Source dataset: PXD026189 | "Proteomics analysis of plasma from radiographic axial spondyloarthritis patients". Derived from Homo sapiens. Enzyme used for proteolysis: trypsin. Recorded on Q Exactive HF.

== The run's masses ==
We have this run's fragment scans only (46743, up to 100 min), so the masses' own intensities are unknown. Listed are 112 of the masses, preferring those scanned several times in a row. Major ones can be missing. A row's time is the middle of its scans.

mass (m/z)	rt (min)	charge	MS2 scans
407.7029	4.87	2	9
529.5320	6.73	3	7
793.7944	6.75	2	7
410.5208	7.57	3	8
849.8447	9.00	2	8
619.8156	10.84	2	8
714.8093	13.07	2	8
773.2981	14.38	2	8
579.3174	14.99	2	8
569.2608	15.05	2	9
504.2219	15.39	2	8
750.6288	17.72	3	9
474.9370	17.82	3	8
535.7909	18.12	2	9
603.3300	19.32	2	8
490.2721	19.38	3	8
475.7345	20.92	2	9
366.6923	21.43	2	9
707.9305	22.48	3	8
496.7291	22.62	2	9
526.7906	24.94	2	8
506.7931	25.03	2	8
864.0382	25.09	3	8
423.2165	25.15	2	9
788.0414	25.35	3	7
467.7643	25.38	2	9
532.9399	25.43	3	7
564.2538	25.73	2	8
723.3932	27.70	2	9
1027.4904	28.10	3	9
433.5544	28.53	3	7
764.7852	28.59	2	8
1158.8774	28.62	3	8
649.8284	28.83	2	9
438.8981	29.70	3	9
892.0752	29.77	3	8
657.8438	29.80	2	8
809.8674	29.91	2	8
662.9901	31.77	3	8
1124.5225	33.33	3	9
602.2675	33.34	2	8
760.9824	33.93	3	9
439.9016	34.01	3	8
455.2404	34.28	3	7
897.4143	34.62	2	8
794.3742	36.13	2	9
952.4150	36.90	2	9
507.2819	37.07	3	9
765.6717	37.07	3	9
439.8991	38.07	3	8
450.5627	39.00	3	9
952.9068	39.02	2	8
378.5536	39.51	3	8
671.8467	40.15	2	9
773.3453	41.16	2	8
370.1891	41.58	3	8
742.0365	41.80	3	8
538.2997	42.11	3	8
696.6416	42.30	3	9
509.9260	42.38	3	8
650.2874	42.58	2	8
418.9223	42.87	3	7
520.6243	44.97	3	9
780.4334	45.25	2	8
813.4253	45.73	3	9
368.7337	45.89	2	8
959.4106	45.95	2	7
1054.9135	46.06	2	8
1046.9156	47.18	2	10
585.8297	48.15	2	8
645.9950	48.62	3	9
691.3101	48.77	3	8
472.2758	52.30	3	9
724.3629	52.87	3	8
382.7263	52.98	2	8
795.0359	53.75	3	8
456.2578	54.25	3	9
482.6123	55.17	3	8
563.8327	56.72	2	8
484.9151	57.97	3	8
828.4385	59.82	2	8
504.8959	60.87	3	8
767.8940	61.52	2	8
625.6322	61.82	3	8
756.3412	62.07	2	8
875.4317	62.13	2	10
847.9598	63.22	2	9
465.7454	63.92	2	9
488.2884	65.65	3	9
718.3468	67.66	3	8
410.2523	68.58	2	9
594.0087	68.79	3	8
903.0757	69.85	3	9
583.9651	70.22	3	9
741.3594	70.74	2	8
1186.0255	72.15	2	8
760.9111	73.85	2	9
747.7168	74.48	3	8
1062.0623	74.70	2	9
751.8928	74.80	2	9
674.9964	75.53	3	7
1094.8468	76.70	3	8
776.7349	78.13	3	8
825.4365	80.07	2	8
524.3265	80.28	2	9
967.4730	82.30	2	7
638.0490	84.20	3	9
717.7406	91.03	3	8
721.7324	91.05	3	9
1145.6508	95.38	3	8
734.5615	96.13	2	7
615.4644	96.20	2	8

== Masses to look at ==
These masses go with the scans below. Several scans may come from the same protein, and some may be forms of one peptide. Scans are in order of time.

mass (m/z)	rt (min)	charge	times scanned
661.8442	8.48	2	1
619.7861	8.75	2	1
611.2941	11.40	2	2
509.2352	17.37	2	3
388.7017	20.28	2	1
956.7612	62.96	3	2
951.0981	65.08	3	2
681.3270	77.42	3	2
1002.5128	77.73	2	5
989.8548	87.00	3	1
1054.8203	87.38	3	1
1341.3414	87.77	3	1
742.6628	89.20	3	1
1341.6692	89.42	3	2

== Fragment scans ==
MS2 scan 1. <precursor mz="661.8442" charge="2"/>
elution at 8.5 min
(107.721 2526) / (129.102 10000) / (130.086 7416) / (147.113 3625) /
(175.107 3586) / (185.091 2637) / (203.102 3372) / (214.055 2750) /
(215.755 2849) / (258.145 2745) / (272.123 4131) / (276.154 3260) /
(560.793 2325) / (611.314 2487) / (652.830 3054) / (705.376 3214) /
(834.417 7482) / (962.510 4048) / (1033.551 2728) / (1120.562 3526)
Best match: TTSAKETQSIEK 0.99
Source protein: Proteoglycan 4 (PRG4, Q92954)
Fragment assignments: 129.102: y1-18, 130.086: y1-17, 147.113: y1, 175.107: a2, 185.091: b2-18, 203.102: b2, 258.145: y2-18, 272.123: b3-18, 276.154: y2, 560.793: y10^2, 611.314: y11^2, 652.830: prec-18^2, 705.376: y6, 834.417: y7, 962.510: y8, 1033.551: y9

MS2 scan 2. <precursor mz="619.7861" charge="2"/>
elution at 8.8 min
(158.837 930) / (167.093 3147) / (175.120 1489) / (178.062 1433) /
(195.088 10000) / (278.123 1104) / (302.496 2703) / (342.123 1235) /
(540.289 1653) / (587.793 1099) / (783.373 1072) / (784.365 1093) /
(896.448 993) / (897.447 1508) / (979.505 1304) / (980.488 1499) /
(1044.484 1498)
Best match: GHM[Oxidation]LEN[Deamidated]HVER 0.95
Source protein: Inter-alpha-trypsin inhibitor heavy chain H1 (ITIH1, P19827)
Fragment assignments: 167.093: a2, 175.120: y1, 195.088: b2, 342.123: b3, 540.289: y4, 784.365: y6, 897.447: y7, 980.488: y8-64, 1044.484: y8

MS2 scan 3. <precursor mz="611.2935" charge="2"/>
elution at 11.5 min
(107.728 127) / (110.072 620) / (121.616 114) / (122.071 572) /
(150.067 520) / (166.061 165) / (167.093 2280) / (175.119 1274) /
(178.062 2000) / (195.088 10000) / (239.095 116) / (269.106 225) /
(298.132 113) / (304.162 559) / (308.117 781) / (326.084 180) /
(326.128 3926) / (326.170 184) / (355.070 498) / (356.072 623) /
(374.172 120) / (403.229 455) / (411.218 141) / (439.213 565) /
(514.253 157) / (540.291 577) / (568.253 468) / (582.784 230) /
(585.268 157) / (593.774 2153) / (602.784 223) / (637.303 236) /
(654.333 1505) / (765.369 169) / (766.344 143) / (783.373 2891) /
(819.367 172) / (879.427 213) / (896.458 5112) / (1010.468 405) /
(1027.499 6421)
Relative to scan 2, the neutral mass is about 16.99 Da lighter. Recurring here: scan 2's b2, y1 and y4. Shifted by that mass: scan 2's y8 to 1027.499.
Best match: GHMLENHVER 0.99
Source protein: Inter-alpha-trypsin inhibitor heavy chain H1 (ITIH1, P19827)
Fragment assignments: 110.072: imm(H), 167.093: a2, 175.119: y1, 195.088: b2, 269.106: int. HM, 298.132: a3, 304.162: y2, 308.117: b3-18, 326.128: b3, 374.172: int. MLE, 403.229: y3, 411.218: a4, 439.213: b4, 514.253: y8^2, 540.291: y4, 568.253: b5, 582.784: y9^2, 602.784: prec-17^2, 637.303: y5-17, 654.333: y5, 765.369: y6-18, 766.344: y6-17, 783.373: y6, 879.427: y7-17, 896.458: y7, 1010.468: y8-17, 1027.499: y8

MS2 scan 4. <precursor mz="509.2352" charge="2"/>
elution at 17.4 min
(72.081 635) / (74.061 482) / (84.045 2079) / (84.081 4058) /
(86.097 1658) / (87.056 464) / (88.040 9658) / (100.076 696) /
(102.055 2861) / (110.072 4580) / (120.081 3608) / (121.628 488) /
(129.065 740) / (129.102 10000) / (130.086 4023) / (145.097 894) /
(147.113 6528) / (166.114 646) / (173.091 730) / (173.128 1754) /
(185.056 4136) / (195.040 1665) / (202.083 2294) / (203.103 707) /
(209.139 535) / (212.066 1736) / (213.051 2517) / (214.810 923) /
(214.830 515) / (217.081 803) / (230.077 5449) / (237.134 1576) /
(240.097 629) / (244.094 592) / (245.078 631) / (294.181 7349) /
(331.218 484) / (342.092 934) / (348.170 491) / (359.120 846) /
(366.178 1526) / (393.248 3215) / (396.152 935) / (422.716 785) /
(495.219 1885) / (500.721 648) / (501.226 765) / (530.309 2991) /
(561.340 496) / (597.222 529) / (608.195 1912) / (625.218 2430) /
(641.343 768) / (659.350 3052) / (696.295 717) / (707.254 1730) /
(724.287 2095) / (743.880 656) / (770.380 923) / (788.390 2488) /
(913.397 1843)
Best match: DNEQ[Deamidated]HVFK 0.99
Source protein: Complement factor B (CFB, P00751)
Fragment assignments: 72.081: imm(V), 84.045: imm(E-18), 84.081: imm(K-17), 87.056: imm(N), 88.040: a1, 102.055: imm(E), 110.072: imm(H), 120.081: imm(F), 129.102: y1-18, 130.086: y1-17, 147.113: y1, 202.083: a2, 209.139: int. HV-28, 212.066: b2-18, 213.051: b2-17, 230.077: b2, 237.134: int. HV, 244.094: int. NE, 294.181: y2, 342.092: b3-17, 359.120: b3, 366.178: int. Q[Deamidated]HV, 393.248: y3, 396.152: int. EQ[Deamidated]H, 495.219: int. EQ[Deamidated]HV, 500.721: prec-17^2, 501.226: prec-17^2 iso1, 530.309: y4, 597.222: a5, 608.195: b5-17, 625.218: b5, 659.350: y5, 696.295: a6, 707.254: b6-17, 724.287: b6, 770.380: y6-18, 788.390: y6

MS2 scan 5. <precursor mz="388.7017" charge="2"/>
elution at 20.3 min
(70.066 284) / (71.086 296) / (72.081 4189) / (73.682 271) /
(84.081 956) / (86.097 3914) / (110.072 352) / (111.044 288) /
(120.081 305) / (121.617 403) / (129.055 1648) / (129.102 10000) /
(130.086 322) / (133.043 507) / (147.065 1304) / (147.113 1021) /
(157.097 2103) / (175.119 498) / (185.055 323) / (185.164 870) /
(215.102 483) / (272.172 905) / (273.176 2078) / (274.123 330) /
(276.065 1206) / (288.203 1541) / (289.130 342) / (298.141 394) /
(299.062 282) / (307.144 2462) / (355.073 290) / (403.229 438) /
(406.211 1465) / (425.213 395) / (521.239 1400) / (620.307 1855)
Best match: GVVDVC[Carbamidomethyl]K 0.99
Source protein: Complement factor B (CFB, P00751)
Fragment assignments: 72.081: imm(V), 84.081: imm(K-17), 129.102: a2, 130.086: y1-17, 133.043: imm(C(cam)), 147.113: y1, 157.097: b2, 215.102: int. VD, 289.130: y2-18, 307.144: y2, 406.211: y3, 521.239: y4, 620.307: y5

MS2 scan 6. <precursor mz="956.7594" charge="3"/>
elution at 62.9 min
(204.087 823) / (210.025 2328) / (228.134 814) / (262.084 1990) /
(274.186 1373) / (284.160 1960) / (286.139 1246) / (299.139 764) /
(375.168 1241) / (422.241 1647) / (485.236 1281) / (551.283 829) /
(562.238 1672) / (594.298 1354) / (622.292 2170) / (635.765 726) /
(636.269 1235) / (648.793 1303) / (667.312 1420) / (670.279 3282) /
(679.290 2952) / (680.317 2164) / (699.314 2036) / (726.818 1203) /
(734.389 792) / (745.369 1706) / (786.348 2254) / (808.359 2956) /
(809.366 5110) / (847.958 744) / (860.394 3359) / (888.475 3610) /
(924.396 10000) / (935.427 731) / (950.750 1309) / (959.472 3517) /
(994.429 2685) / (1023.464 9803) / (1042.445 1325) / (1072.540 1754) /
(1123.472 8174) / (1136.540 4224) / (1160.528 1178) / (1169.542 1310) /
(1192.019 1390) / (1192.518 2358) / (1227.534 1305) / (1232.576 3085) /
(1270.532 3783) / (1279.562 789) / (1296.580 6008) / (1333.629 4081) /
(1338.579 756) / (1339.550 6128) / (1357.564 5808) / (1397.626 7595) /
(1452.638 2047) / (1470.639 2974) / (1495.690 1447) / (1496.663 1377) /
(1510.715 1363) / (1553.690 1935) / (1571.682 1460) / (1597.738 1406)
Best match: ADVQAHGEGQ[Deamidated]EFSITC[Carbamidomethyl]LVDEEEM[Oxidation]KK isolated at M+1 0.90
Source protein: Inter-alpha-trypsin inhibitor heavy chain H1 (ITIH1, P19827)
Fragment assignments: 228.134: int. VQ, 262.084: int. TC[Carbamidomethyl], 286.139: b3, 375.168: int. ITC[Carbamidomethyl], 422.241: y3, 485.236: b5, 551.283: y4, 562.238: b11^2, 594.298: a6, 622.292: b6, 635.765: b12^2, 636.269: b12^2 iso1, 648.793: y10^2, 667.312: y11-64^2, 670.279: b13-18^2, 679.290: b13^2, 680.317: y5, 699.314: y11^2, 726.818: b14-18^2, 745.369: y6-64, 786.348: b15^2, 808.359: b8, 809.366: y6, 860.394: y7-64, 924.396: y7, 950.750: prec-17^3, 994.429: b10, 1023.464: y8, 1123.472: b11, 1136.540: y9, 1192.019: y20^2, 1192.518: y20^2 iso1, 1227.534: y21^2, 1232.576: y10-64, 1270.532: b12, 1279.562: y10-17, 1296.580: y10, 1333.629: y11-64, 1339.550: b13-18, 1357.564: b13, 1397.626: y11, 1452.638: b14-18, 1470.639: b14, 1510.715: y12, 1553.690: b15-18, 1571.682: b15, 1597.738: y13

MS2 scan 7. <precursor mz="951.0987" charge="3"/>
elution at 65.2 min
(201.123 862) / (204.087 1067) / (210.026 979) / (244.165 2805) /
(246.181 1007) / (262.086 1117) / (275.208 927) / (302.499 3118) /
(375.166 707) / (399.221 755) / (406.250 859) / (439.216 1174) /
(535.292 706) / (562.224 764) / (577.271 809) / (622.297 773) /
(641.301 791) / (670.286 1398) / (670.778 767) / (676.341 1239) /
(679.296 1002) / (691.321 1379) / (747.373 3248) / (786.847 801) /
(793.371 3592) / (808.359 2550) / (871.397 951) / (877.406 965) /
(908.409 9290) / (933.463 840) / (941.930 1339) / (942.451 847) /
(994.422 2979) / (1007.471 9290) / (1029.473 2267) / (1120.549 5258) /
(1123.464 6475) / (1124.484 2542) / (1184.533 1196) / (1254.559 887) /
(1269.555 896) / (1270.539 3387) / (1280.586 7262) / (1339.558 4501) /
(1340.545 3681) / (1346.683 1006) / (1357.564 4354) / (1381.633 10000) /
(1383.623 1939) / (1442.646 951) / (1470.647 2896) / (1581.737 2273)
Best match: ADVQAHGEGQ[Deamidated]EFSITC[Carbamidomethyl]LVDEEEMKK 0.95
Source protein: Inter-alpha-trypsin inhibitor heavy chain H1 (ITIH1, P19827)
Fragment assignments: 201.123: int. SI, 262.086: int. TC[Carbamidomethyl], 275.208: y2, 406.250: y3, 535.292: y4, 622.297: b6, 670.286: b13-18^2, 670.778: b13-17^2, 679.296: b13^2, 691.321: y11^2, 793.371: y6, 808.359: b8, 908.409: y7, 994.422: b10, 1007.471: y8, 1120.549: y9, 1123.464: b11, 1270.539: b12, 1280.586: y10, 1339.558: b13-18, 1340.545: b13-17, 1357.564: b13, 1381.633: y11, 1442.646: a14, 1470.647: b14, 1581.737: y13

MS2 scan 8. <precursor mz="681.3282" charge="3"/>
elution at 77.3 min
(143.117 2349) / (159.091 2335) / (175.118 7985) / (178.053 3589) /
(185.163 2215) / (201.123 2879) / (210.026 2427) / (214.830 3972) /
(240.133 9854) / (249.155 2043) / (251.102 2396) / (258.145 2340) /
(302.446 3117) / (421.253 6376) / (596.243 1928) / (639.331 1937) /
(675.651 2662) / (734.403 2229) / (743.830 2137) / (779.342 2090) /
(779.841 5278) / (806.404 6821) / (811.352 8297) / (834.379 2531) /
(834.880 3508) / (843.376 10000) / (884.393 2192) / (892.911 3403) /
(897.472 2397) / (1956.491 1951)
Best match: GSLVQASEANLQAAQDFVR with a potassium ion in place of a proton (+37.956 Da) (unlocalised) 0.40
Source protein: Inter-alpha-trypsin inhibitor heavy chain H1 (ITIH1, P19827), if the peptide is right
Fragment assignments: 175.118: y1, 201.123: int. SL, 240.133: b3-18, 258.145: b3, 421.253: y3, 675.651: prec-17^3, 743.830: y13^2, 779.342: y14^2, 806.404: y7, 834.379: y15-18^2, 834.880: y15-17^2, 843.376: y15^2, 884.393: y16-17^2, 892.911: y16^2

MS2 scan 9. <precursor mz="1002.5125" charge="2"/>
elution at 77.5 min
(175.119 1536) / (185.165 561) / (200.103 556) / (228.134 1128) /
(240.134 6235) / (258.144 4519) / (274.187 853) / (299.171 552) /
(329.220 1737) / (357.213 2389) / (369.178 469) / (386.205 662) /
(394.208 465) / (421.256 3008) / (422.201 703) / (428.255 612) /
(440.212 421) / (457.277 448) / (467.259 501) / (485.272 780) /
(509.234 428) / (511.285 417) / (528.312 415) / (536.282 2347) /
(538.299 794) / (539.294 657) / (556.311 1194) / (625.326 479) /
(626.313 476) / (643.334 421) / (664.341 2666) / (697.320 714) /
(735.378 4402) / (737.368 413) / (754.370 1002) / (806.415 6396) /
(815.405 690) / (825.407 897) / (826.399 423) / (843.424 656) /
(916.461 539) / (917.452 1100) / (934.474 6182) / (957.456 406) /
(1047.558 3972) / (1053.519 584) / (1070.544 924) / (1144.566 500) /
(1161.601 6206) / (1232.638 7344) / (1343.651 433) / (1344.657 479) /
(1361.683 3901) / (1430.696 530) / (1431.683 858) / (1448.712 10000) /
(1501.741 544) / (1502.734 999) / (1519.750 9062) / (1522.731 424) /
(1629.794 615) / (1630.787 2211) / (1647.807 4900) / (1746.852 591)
Best match: GSLVQASEANLQAAQDFVR 0.99
Source protein: Inter-alpha-trypsin inhibitor heavy chain H1 (ITIH1, P19827)
Fragment assignments: 175.119: y1, 200.103: int. QA, 228.134: int. VQ, 240.134: b3-18, 258.144: b3, 274.187: y2, 299.171: int. VQA, 329.220: a4, 357.213: b4, 386.205: int. VQAS, 421.256: y3, 457.277: a5, 467.259: b5-18, 485.272: b5, 528.312: a6, 536.282: y4, 538.299: b6-18, 556.311: b6, 625.326: b7-18, 626.313: b7-17, 643.334: b7, 664.341: y5, 735.378: y6, 754.370: b8-18, 806.415: y7, 815.405: y15-18^2, 825.407: b9-18, 826.399: b9-17, 843.424: b9, 916.461: y8-18, 917.452: y8-17, 934.474: y8, 957.456: b10, 1047.558: y9, 1053.519: b11-17, 1070.544: b11, 1144.566: y10-17, 1161.601: y10, 1232.638: y11, 1344.657: y12-17, 1361.683: y12, 1430.696: y13-18, 1431.683: y13-17, 1448.712: y13, 1501.741: y14-18, 1502.734: y14-17, 1519.750: y14, 1629.794: y15-18, 1630.787: y15-17, 1647.807: y15

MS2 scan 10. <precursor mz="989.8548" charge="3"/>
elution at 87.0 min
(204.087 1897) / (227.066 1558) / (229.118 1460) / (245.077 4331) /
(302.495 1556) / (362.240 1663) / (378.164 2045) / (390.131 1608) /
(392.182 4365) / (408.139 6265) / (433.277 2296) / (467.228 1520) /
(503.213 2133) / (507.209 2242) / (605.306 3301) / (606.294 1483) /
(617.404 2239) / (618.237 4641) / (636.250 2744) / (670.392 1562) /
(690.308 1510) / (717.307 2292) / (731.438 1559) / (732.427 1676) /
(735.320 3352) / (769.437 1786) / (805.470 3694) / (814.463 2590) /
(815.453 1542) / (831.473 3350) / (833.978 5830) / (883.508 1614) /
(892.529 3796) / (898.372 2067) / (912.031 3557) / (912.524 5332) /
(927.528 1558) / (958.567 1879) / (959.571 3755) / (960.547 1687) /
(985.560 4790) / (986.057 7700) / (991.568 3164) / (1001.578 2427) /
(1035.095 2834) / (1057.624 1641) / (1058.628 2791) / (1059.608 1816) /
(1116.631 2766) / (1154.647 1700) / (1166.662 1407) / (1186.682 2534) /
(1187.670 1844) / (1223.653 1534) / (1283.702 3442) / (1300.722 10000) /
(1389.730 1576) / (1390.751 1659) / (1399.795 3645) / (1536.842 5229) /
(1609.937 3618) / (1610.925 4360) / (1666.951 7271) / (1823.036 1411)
Best match: EDYLDVYVFGVGPLVNQVNIN[Deamidated]ALASKK isolated at M+1 0.65; else EDYLDVYVFGVGPLVNQVN[Deamidated]INALASKK isolated at M+1 0.25
Source protein: Complement factor B (CFB, P00751)
Fragment assignments (first sequence): 227.066: b2-18, 229.118: int. LD, 245.077: b2, 362.240: y3, 378.164: int. DVY, 390.131: b3-18, 392.182: int. DYL, 408.139: b3, 433.277: y4, 467.228: int. YVFG, 503.213: b4-18, 507.209: int. DYLD, 617.404: y6, 618.237: b5-18, 636.250: b5, 717.307: b6-18, 732.427: y7, 735.320: b6, 805.470: y15^2, 833.978: y16^2, 883.508: y17^2, 912.031: y18^2, 985.560: y19^2, 986.057: y19^2 iso1, 1035.095: y20^2, 1058.628: y10, 1116.631: y21^2, 1186.682: y11, 1283.702: y12-17, 1300.722: y12, 1399.795: y13, 1609.937: y15, 1666.951: y16, 1823.036: y18

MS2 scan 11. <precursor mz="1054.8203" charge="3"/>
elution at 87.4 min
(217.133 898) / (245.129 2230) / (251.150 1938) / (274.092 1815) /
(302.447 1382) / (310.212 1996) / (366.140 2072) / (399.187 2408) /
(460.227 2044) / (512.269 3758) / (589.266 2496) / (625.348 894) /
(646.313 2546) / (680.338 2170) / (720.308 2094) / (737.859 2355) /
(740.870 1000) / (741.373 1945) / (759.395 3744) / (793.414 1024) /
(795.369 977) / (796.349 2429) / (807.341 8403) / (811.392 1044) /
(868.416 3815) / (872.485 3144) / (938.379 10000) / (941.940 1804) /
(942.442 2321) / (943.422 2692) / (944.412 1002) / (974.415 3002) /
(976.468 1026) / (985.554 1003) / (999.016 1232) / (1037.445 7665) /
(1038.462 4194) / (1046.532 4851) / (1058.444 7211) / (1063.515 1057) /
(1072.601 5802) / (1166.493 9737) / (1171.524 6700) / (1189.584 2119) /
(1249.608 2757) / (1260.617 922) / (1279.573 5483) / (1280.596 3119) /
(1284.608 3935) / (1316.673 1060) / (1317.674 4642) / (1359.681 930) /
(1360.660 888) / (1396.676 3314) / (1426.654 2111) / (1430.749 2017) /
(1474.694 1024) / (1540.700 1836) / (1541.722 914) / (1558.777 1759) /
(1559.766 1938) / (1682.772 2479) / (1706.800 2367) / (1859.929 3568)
Best match: FPLYNLGFGHNVDFNFLEVMSMENNGR isolated at M+1 0.60; else FPLYNLGFGHNVDFN[Deamidated]FLEVMSMENNGR 0.25
Either deamidation, or the instrument picked a heavier isotope.
Source protein: Inter-alpha-trypsin inhibitor heavy chain H1 (ITIH1, P19827)
Fragment assignments (first sequence): 217.133: a2, 245.129: b2, 460.227: y4, 589.266: y5, 680.338: b12^2, 720.308: y6, 737.859: b13^2, 807.341: y7, 811.392: b14^2, 868.416: b15^2, 938.379: y8, 941.940: b16^2, 942.442: b16^2 iso1, 1037.445: y9, 1166.493: y10, 1260.617: b11, 1279.573: y11, 1359.681: b12, 1426.654: y12, 1474.694: b13, 1540.700: y13

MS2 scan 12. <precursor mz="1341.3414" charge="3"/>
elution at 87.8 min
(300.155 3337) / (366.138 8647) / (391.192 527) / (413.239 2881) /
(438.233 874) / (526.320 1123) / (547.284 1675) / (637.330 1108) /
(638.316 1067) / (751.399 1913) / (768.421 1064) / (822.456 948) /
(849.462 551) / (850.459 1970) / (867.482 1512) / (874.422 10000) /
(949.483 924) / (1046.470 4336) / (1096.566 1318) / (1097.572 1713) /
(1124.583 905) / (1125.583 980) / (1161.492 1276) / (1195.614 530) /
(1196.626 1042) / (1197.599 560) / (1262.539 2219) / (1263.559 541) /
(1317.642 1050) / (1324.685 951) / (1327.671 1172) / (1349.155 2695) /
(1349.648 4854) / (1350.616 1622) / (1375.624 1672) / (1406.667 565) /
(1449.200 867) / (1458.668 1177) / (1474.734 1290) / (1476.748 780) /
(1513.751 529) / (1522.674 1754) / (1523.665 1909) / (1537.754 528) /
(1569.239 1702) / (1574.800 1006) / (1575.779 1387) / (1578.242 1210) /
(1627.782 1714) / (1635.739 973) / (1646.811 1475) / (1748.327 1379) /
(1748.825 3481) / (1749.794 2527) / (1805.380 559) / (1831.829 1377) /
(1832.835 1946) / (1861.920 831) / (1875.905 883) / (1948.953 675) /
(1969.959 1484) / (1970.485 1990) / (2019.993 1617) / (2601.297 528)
Best match: GIEILNQVQESLPELSNHASILIM[Oxidation]LTDGDPTEGVTDR isolated at M+1 0.35; else GIEILNQVQ[Deamidated]ESLPELSNHASILIM[Oxidation]LTDGDPTEGVTDR 0.30; else GIEILNQVQESLPELSN[Deamidated]HASILIM[Oxidation]LTDGDPTEGVTDR 0.15
Source protein: Inter-alpha-trypsin inhibitor heavy chain H1 (ITIH1, P19827)
Fragment assignments (first sequence): 300.155: b3, 391.192: y3, 413.239: b4, 526.320: b5, 547.284: y5, 751.399: b7-17, 768.421: b7, 849.462: b8-18, 850.459: b8-17, 867.482: b8, 874.422: y8, 1046.470: y10, 1124.583: b10, 1125.583: b10 iso1, 1161.492: y11, 1262.539: y12, 1324.685: b12, 1349.155: y25^2, 1349.648: y25^2 iso1, 1375.624: y13, 1449.200: y27^2, 1458.668: y14-64, 1513.751: y28^2, 1522.674: y14, 1523.665: y14 iso1, 1569.239: y29-17^2, 1635.739: y15, 1748.327: y32^2, 1748.825: y16, 1861.920: y17, 1948.953: y18, 2019.993: y19

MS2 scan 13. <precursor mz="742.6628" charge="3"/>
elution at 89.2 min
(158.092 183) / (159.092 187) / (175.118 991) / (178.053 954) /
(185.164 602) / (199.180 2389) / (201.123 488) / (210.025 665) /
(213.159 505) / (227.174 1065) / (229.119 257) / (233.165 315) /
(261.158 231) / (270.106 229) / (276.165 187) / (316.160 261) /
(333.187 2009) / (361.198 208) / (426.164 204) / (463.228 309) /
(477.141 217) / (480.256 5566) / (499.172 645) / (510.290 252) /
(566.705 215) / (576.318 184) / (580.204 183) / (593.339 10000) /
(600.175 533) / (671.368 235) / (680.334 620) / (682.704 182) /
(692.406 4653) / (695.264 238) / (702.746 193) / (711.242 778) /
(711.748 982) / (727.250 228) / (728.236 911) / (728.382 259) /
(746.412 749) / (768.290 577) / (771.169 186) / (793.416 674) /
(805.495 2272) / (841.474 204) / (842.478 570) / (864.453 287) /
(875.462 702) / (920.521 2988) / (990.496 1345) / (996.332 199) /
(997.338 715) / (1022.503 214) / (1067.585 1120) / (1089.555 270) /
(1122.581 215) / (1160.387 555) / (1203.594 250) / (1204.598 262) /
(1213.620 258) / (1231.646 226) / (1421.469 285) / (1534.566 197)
Best match: ILGDMQP[Oxidation]GDYFDLVLFGTR with an iron(III) ion in place of three protons (+52.911 Da) (unlocalised) 0.45; else ILGDM[Oxidation]QPGDYFDLVLFGTR + an iron(III) ion in place of three protons (+52.911 Da) (site open) 0.45
These differ only in where the modification sits.
Source protein: Inter-alpha-trypsin inhibitor heavy chain H1 (ITIH1, P19827)
Fragment assignments (first sequence): 158.092: y1-17, 175.118: y1, 185.164: int. LV-28, 199.180: a2, 201.123: int. DL-28, 213.159: int. LV, 227.174: b2, 229.119: int. DL, 233.165: int. LF-28, 261.158: int. LF, 276.165: y2, 316.160: y3-17, 333.187: y3, 426.164: int. DYF, 463.228: y4-17, 480.256: y4, 576.318: y5-17, 593.339: y5, 692.406: y6, 711.242: b6, 805.495: y7, 920.521: y8, 996.332: b9, 1067.585: y9, 1213.620: y10-17, 1421.469: b12, 1534.566: b13

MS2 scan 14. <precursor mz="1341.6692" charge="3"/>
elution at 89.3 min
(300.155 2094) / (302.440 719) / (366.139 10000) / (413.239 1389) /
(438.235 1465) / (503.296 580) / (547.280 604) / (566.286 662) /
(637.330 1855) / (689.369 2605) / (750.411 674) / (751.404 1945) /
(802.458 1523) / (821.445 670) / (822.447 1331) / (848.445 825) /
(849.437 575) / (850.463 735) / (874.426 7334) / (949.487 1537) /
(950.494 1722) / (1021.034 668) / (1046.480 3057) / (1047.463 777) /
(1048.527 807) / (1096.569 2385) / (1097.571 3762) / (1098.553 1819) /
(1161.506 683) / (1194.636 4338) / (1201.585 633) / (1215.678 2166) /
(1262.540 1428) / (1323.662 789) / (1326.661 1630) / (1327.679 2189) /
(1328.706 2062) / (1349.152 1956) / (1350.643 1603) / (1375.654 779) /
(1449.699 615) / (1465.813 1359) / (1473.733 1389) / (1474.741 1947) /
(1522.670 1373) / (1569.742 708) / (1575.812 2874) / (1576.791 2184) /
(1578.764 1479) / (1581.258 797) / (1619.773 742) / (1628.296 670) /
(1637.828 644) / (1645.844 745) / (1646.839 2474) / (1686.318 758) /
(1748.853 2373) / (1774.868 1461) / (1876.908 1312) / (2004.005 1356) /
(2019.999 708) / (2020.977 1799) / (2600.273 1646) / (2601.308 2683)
Best match: GIEILNQVQ[Deamidated]ESLPELSN[Deamidated]HASILIM[Oxidation]LTDGDPTEGVTDR 0.60; else GIEILNQVQESLPELSN[Deamidated]HASILIM[Oxidation]LTDGDPTEGVTDR isolated at M+1 0.15; else GIEILNQVQ[Deamidated]ESLPELSNHASILIM[Oxidation]LTDGDPTEGVTDR isolated at M+1 0.10
Either deamidation, or the instrument picked a heavier isotope.
Source protein: Inter-alpha-trypsin inhibitor heavy chain H1 (ITIH1, P19827)
Fragment assignments (first sequence): 300.155: b3, 413.239: b4, 547.280: y5, 750.411: b7-18, 751.404: b7-17, 850.463: b8-17, 874.426: y8, 1046.480: y10, 1161.506: y11, 1194.636: b22^2, 1262.540: y12, 1375.654: y13, 1449.699: y27^2, 1522.670: y14, 1569.742: y29-18^2, 1578.764: y29^2, 1619.773: y30-17^2, 1628.296: y30^2, 1646.839: b15-18, 1748.853: y16, 2004.005: b18, 2019.999: y19

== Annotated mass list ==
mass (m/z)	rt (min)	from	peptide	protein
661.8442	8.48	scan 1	TTSAKETQSIEK	PRG4
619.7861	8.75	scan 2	GHM[Oxidation]LEN[Deamidated]HVER	ITIH1
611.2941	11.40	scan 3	GHMLENHVER	ITIH1
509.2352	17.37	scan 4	DNEQ[Deamidated]HVFK	CFB
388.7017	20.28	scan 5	GVVDVC[Carbamidomethyl]K	CFB
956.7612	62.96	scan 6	ADVQAHGEGQ[Deamidated]EFSITC[Carbamidomethyl]LVDEEEM[Oxidation]KK isolated at M+1	ITIH1
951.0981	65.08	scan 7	ADVQAHGEGQ[Deamidated]EFSITC[Carbamidomethyl]LVDEEEMKK	ITIH1
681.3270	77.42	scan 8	GSLVQASEANLQAAQDFVR and a potassium ion in place of a proton (+37.956 Da), position not fixed by the fragments (only a guess)	ITIH1, if the peptide is right
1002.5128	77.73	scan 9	GSLVQASEANLQAAQDFVR	ITIH1
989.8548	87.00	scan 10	EDYLDVYVFGVGPLVNQVNIN[Deamidated]ALASKK isolated at M+1 (uncertain)	CFB
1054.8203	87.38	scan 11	FPLYNLGFGHNVDFNFLEVMSMENNGR isolated at M+1 (uncertain)	ITIH1
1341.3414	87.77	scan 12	GIEILNQVQESLPELSNHASILIM[Oxidation]LTDGDPTEGVTDR isolated at M+1 (modification uncertain)	ITIH1
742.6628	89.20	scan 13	ILGDMQP[Oxidation]GDYFDLVLFGTR plus an iron(III) ion in place of three protons (+52.911 Da), site not determined (site uncertain)	ITIH1
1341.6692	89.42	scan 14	GIEILNQVQ[Deamidated]ESLPELSN[Deamidated]HASILIM[Oxidation]LTDGDPTEGVTDR (uncertain)	ITIH1

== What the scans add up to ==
- Scans 2, 3, 6, 7, 9, 11, 12, 13 and 14: 6 peptides of Inter-alpha-trypsin inhibitor heavy chain H1 (ITIH1, P19827). These scans cover residues 318-336, 342-360, 377-413, 428-454, 525-549 and 555-564 of its 911 residues. Scan 8 may belong here too.
- Scans 4, 5 and 10: 3 peptides of Complement factor B (CFB, P00751). These scans cover residues 420-454 and 720-726 of its 764 residues.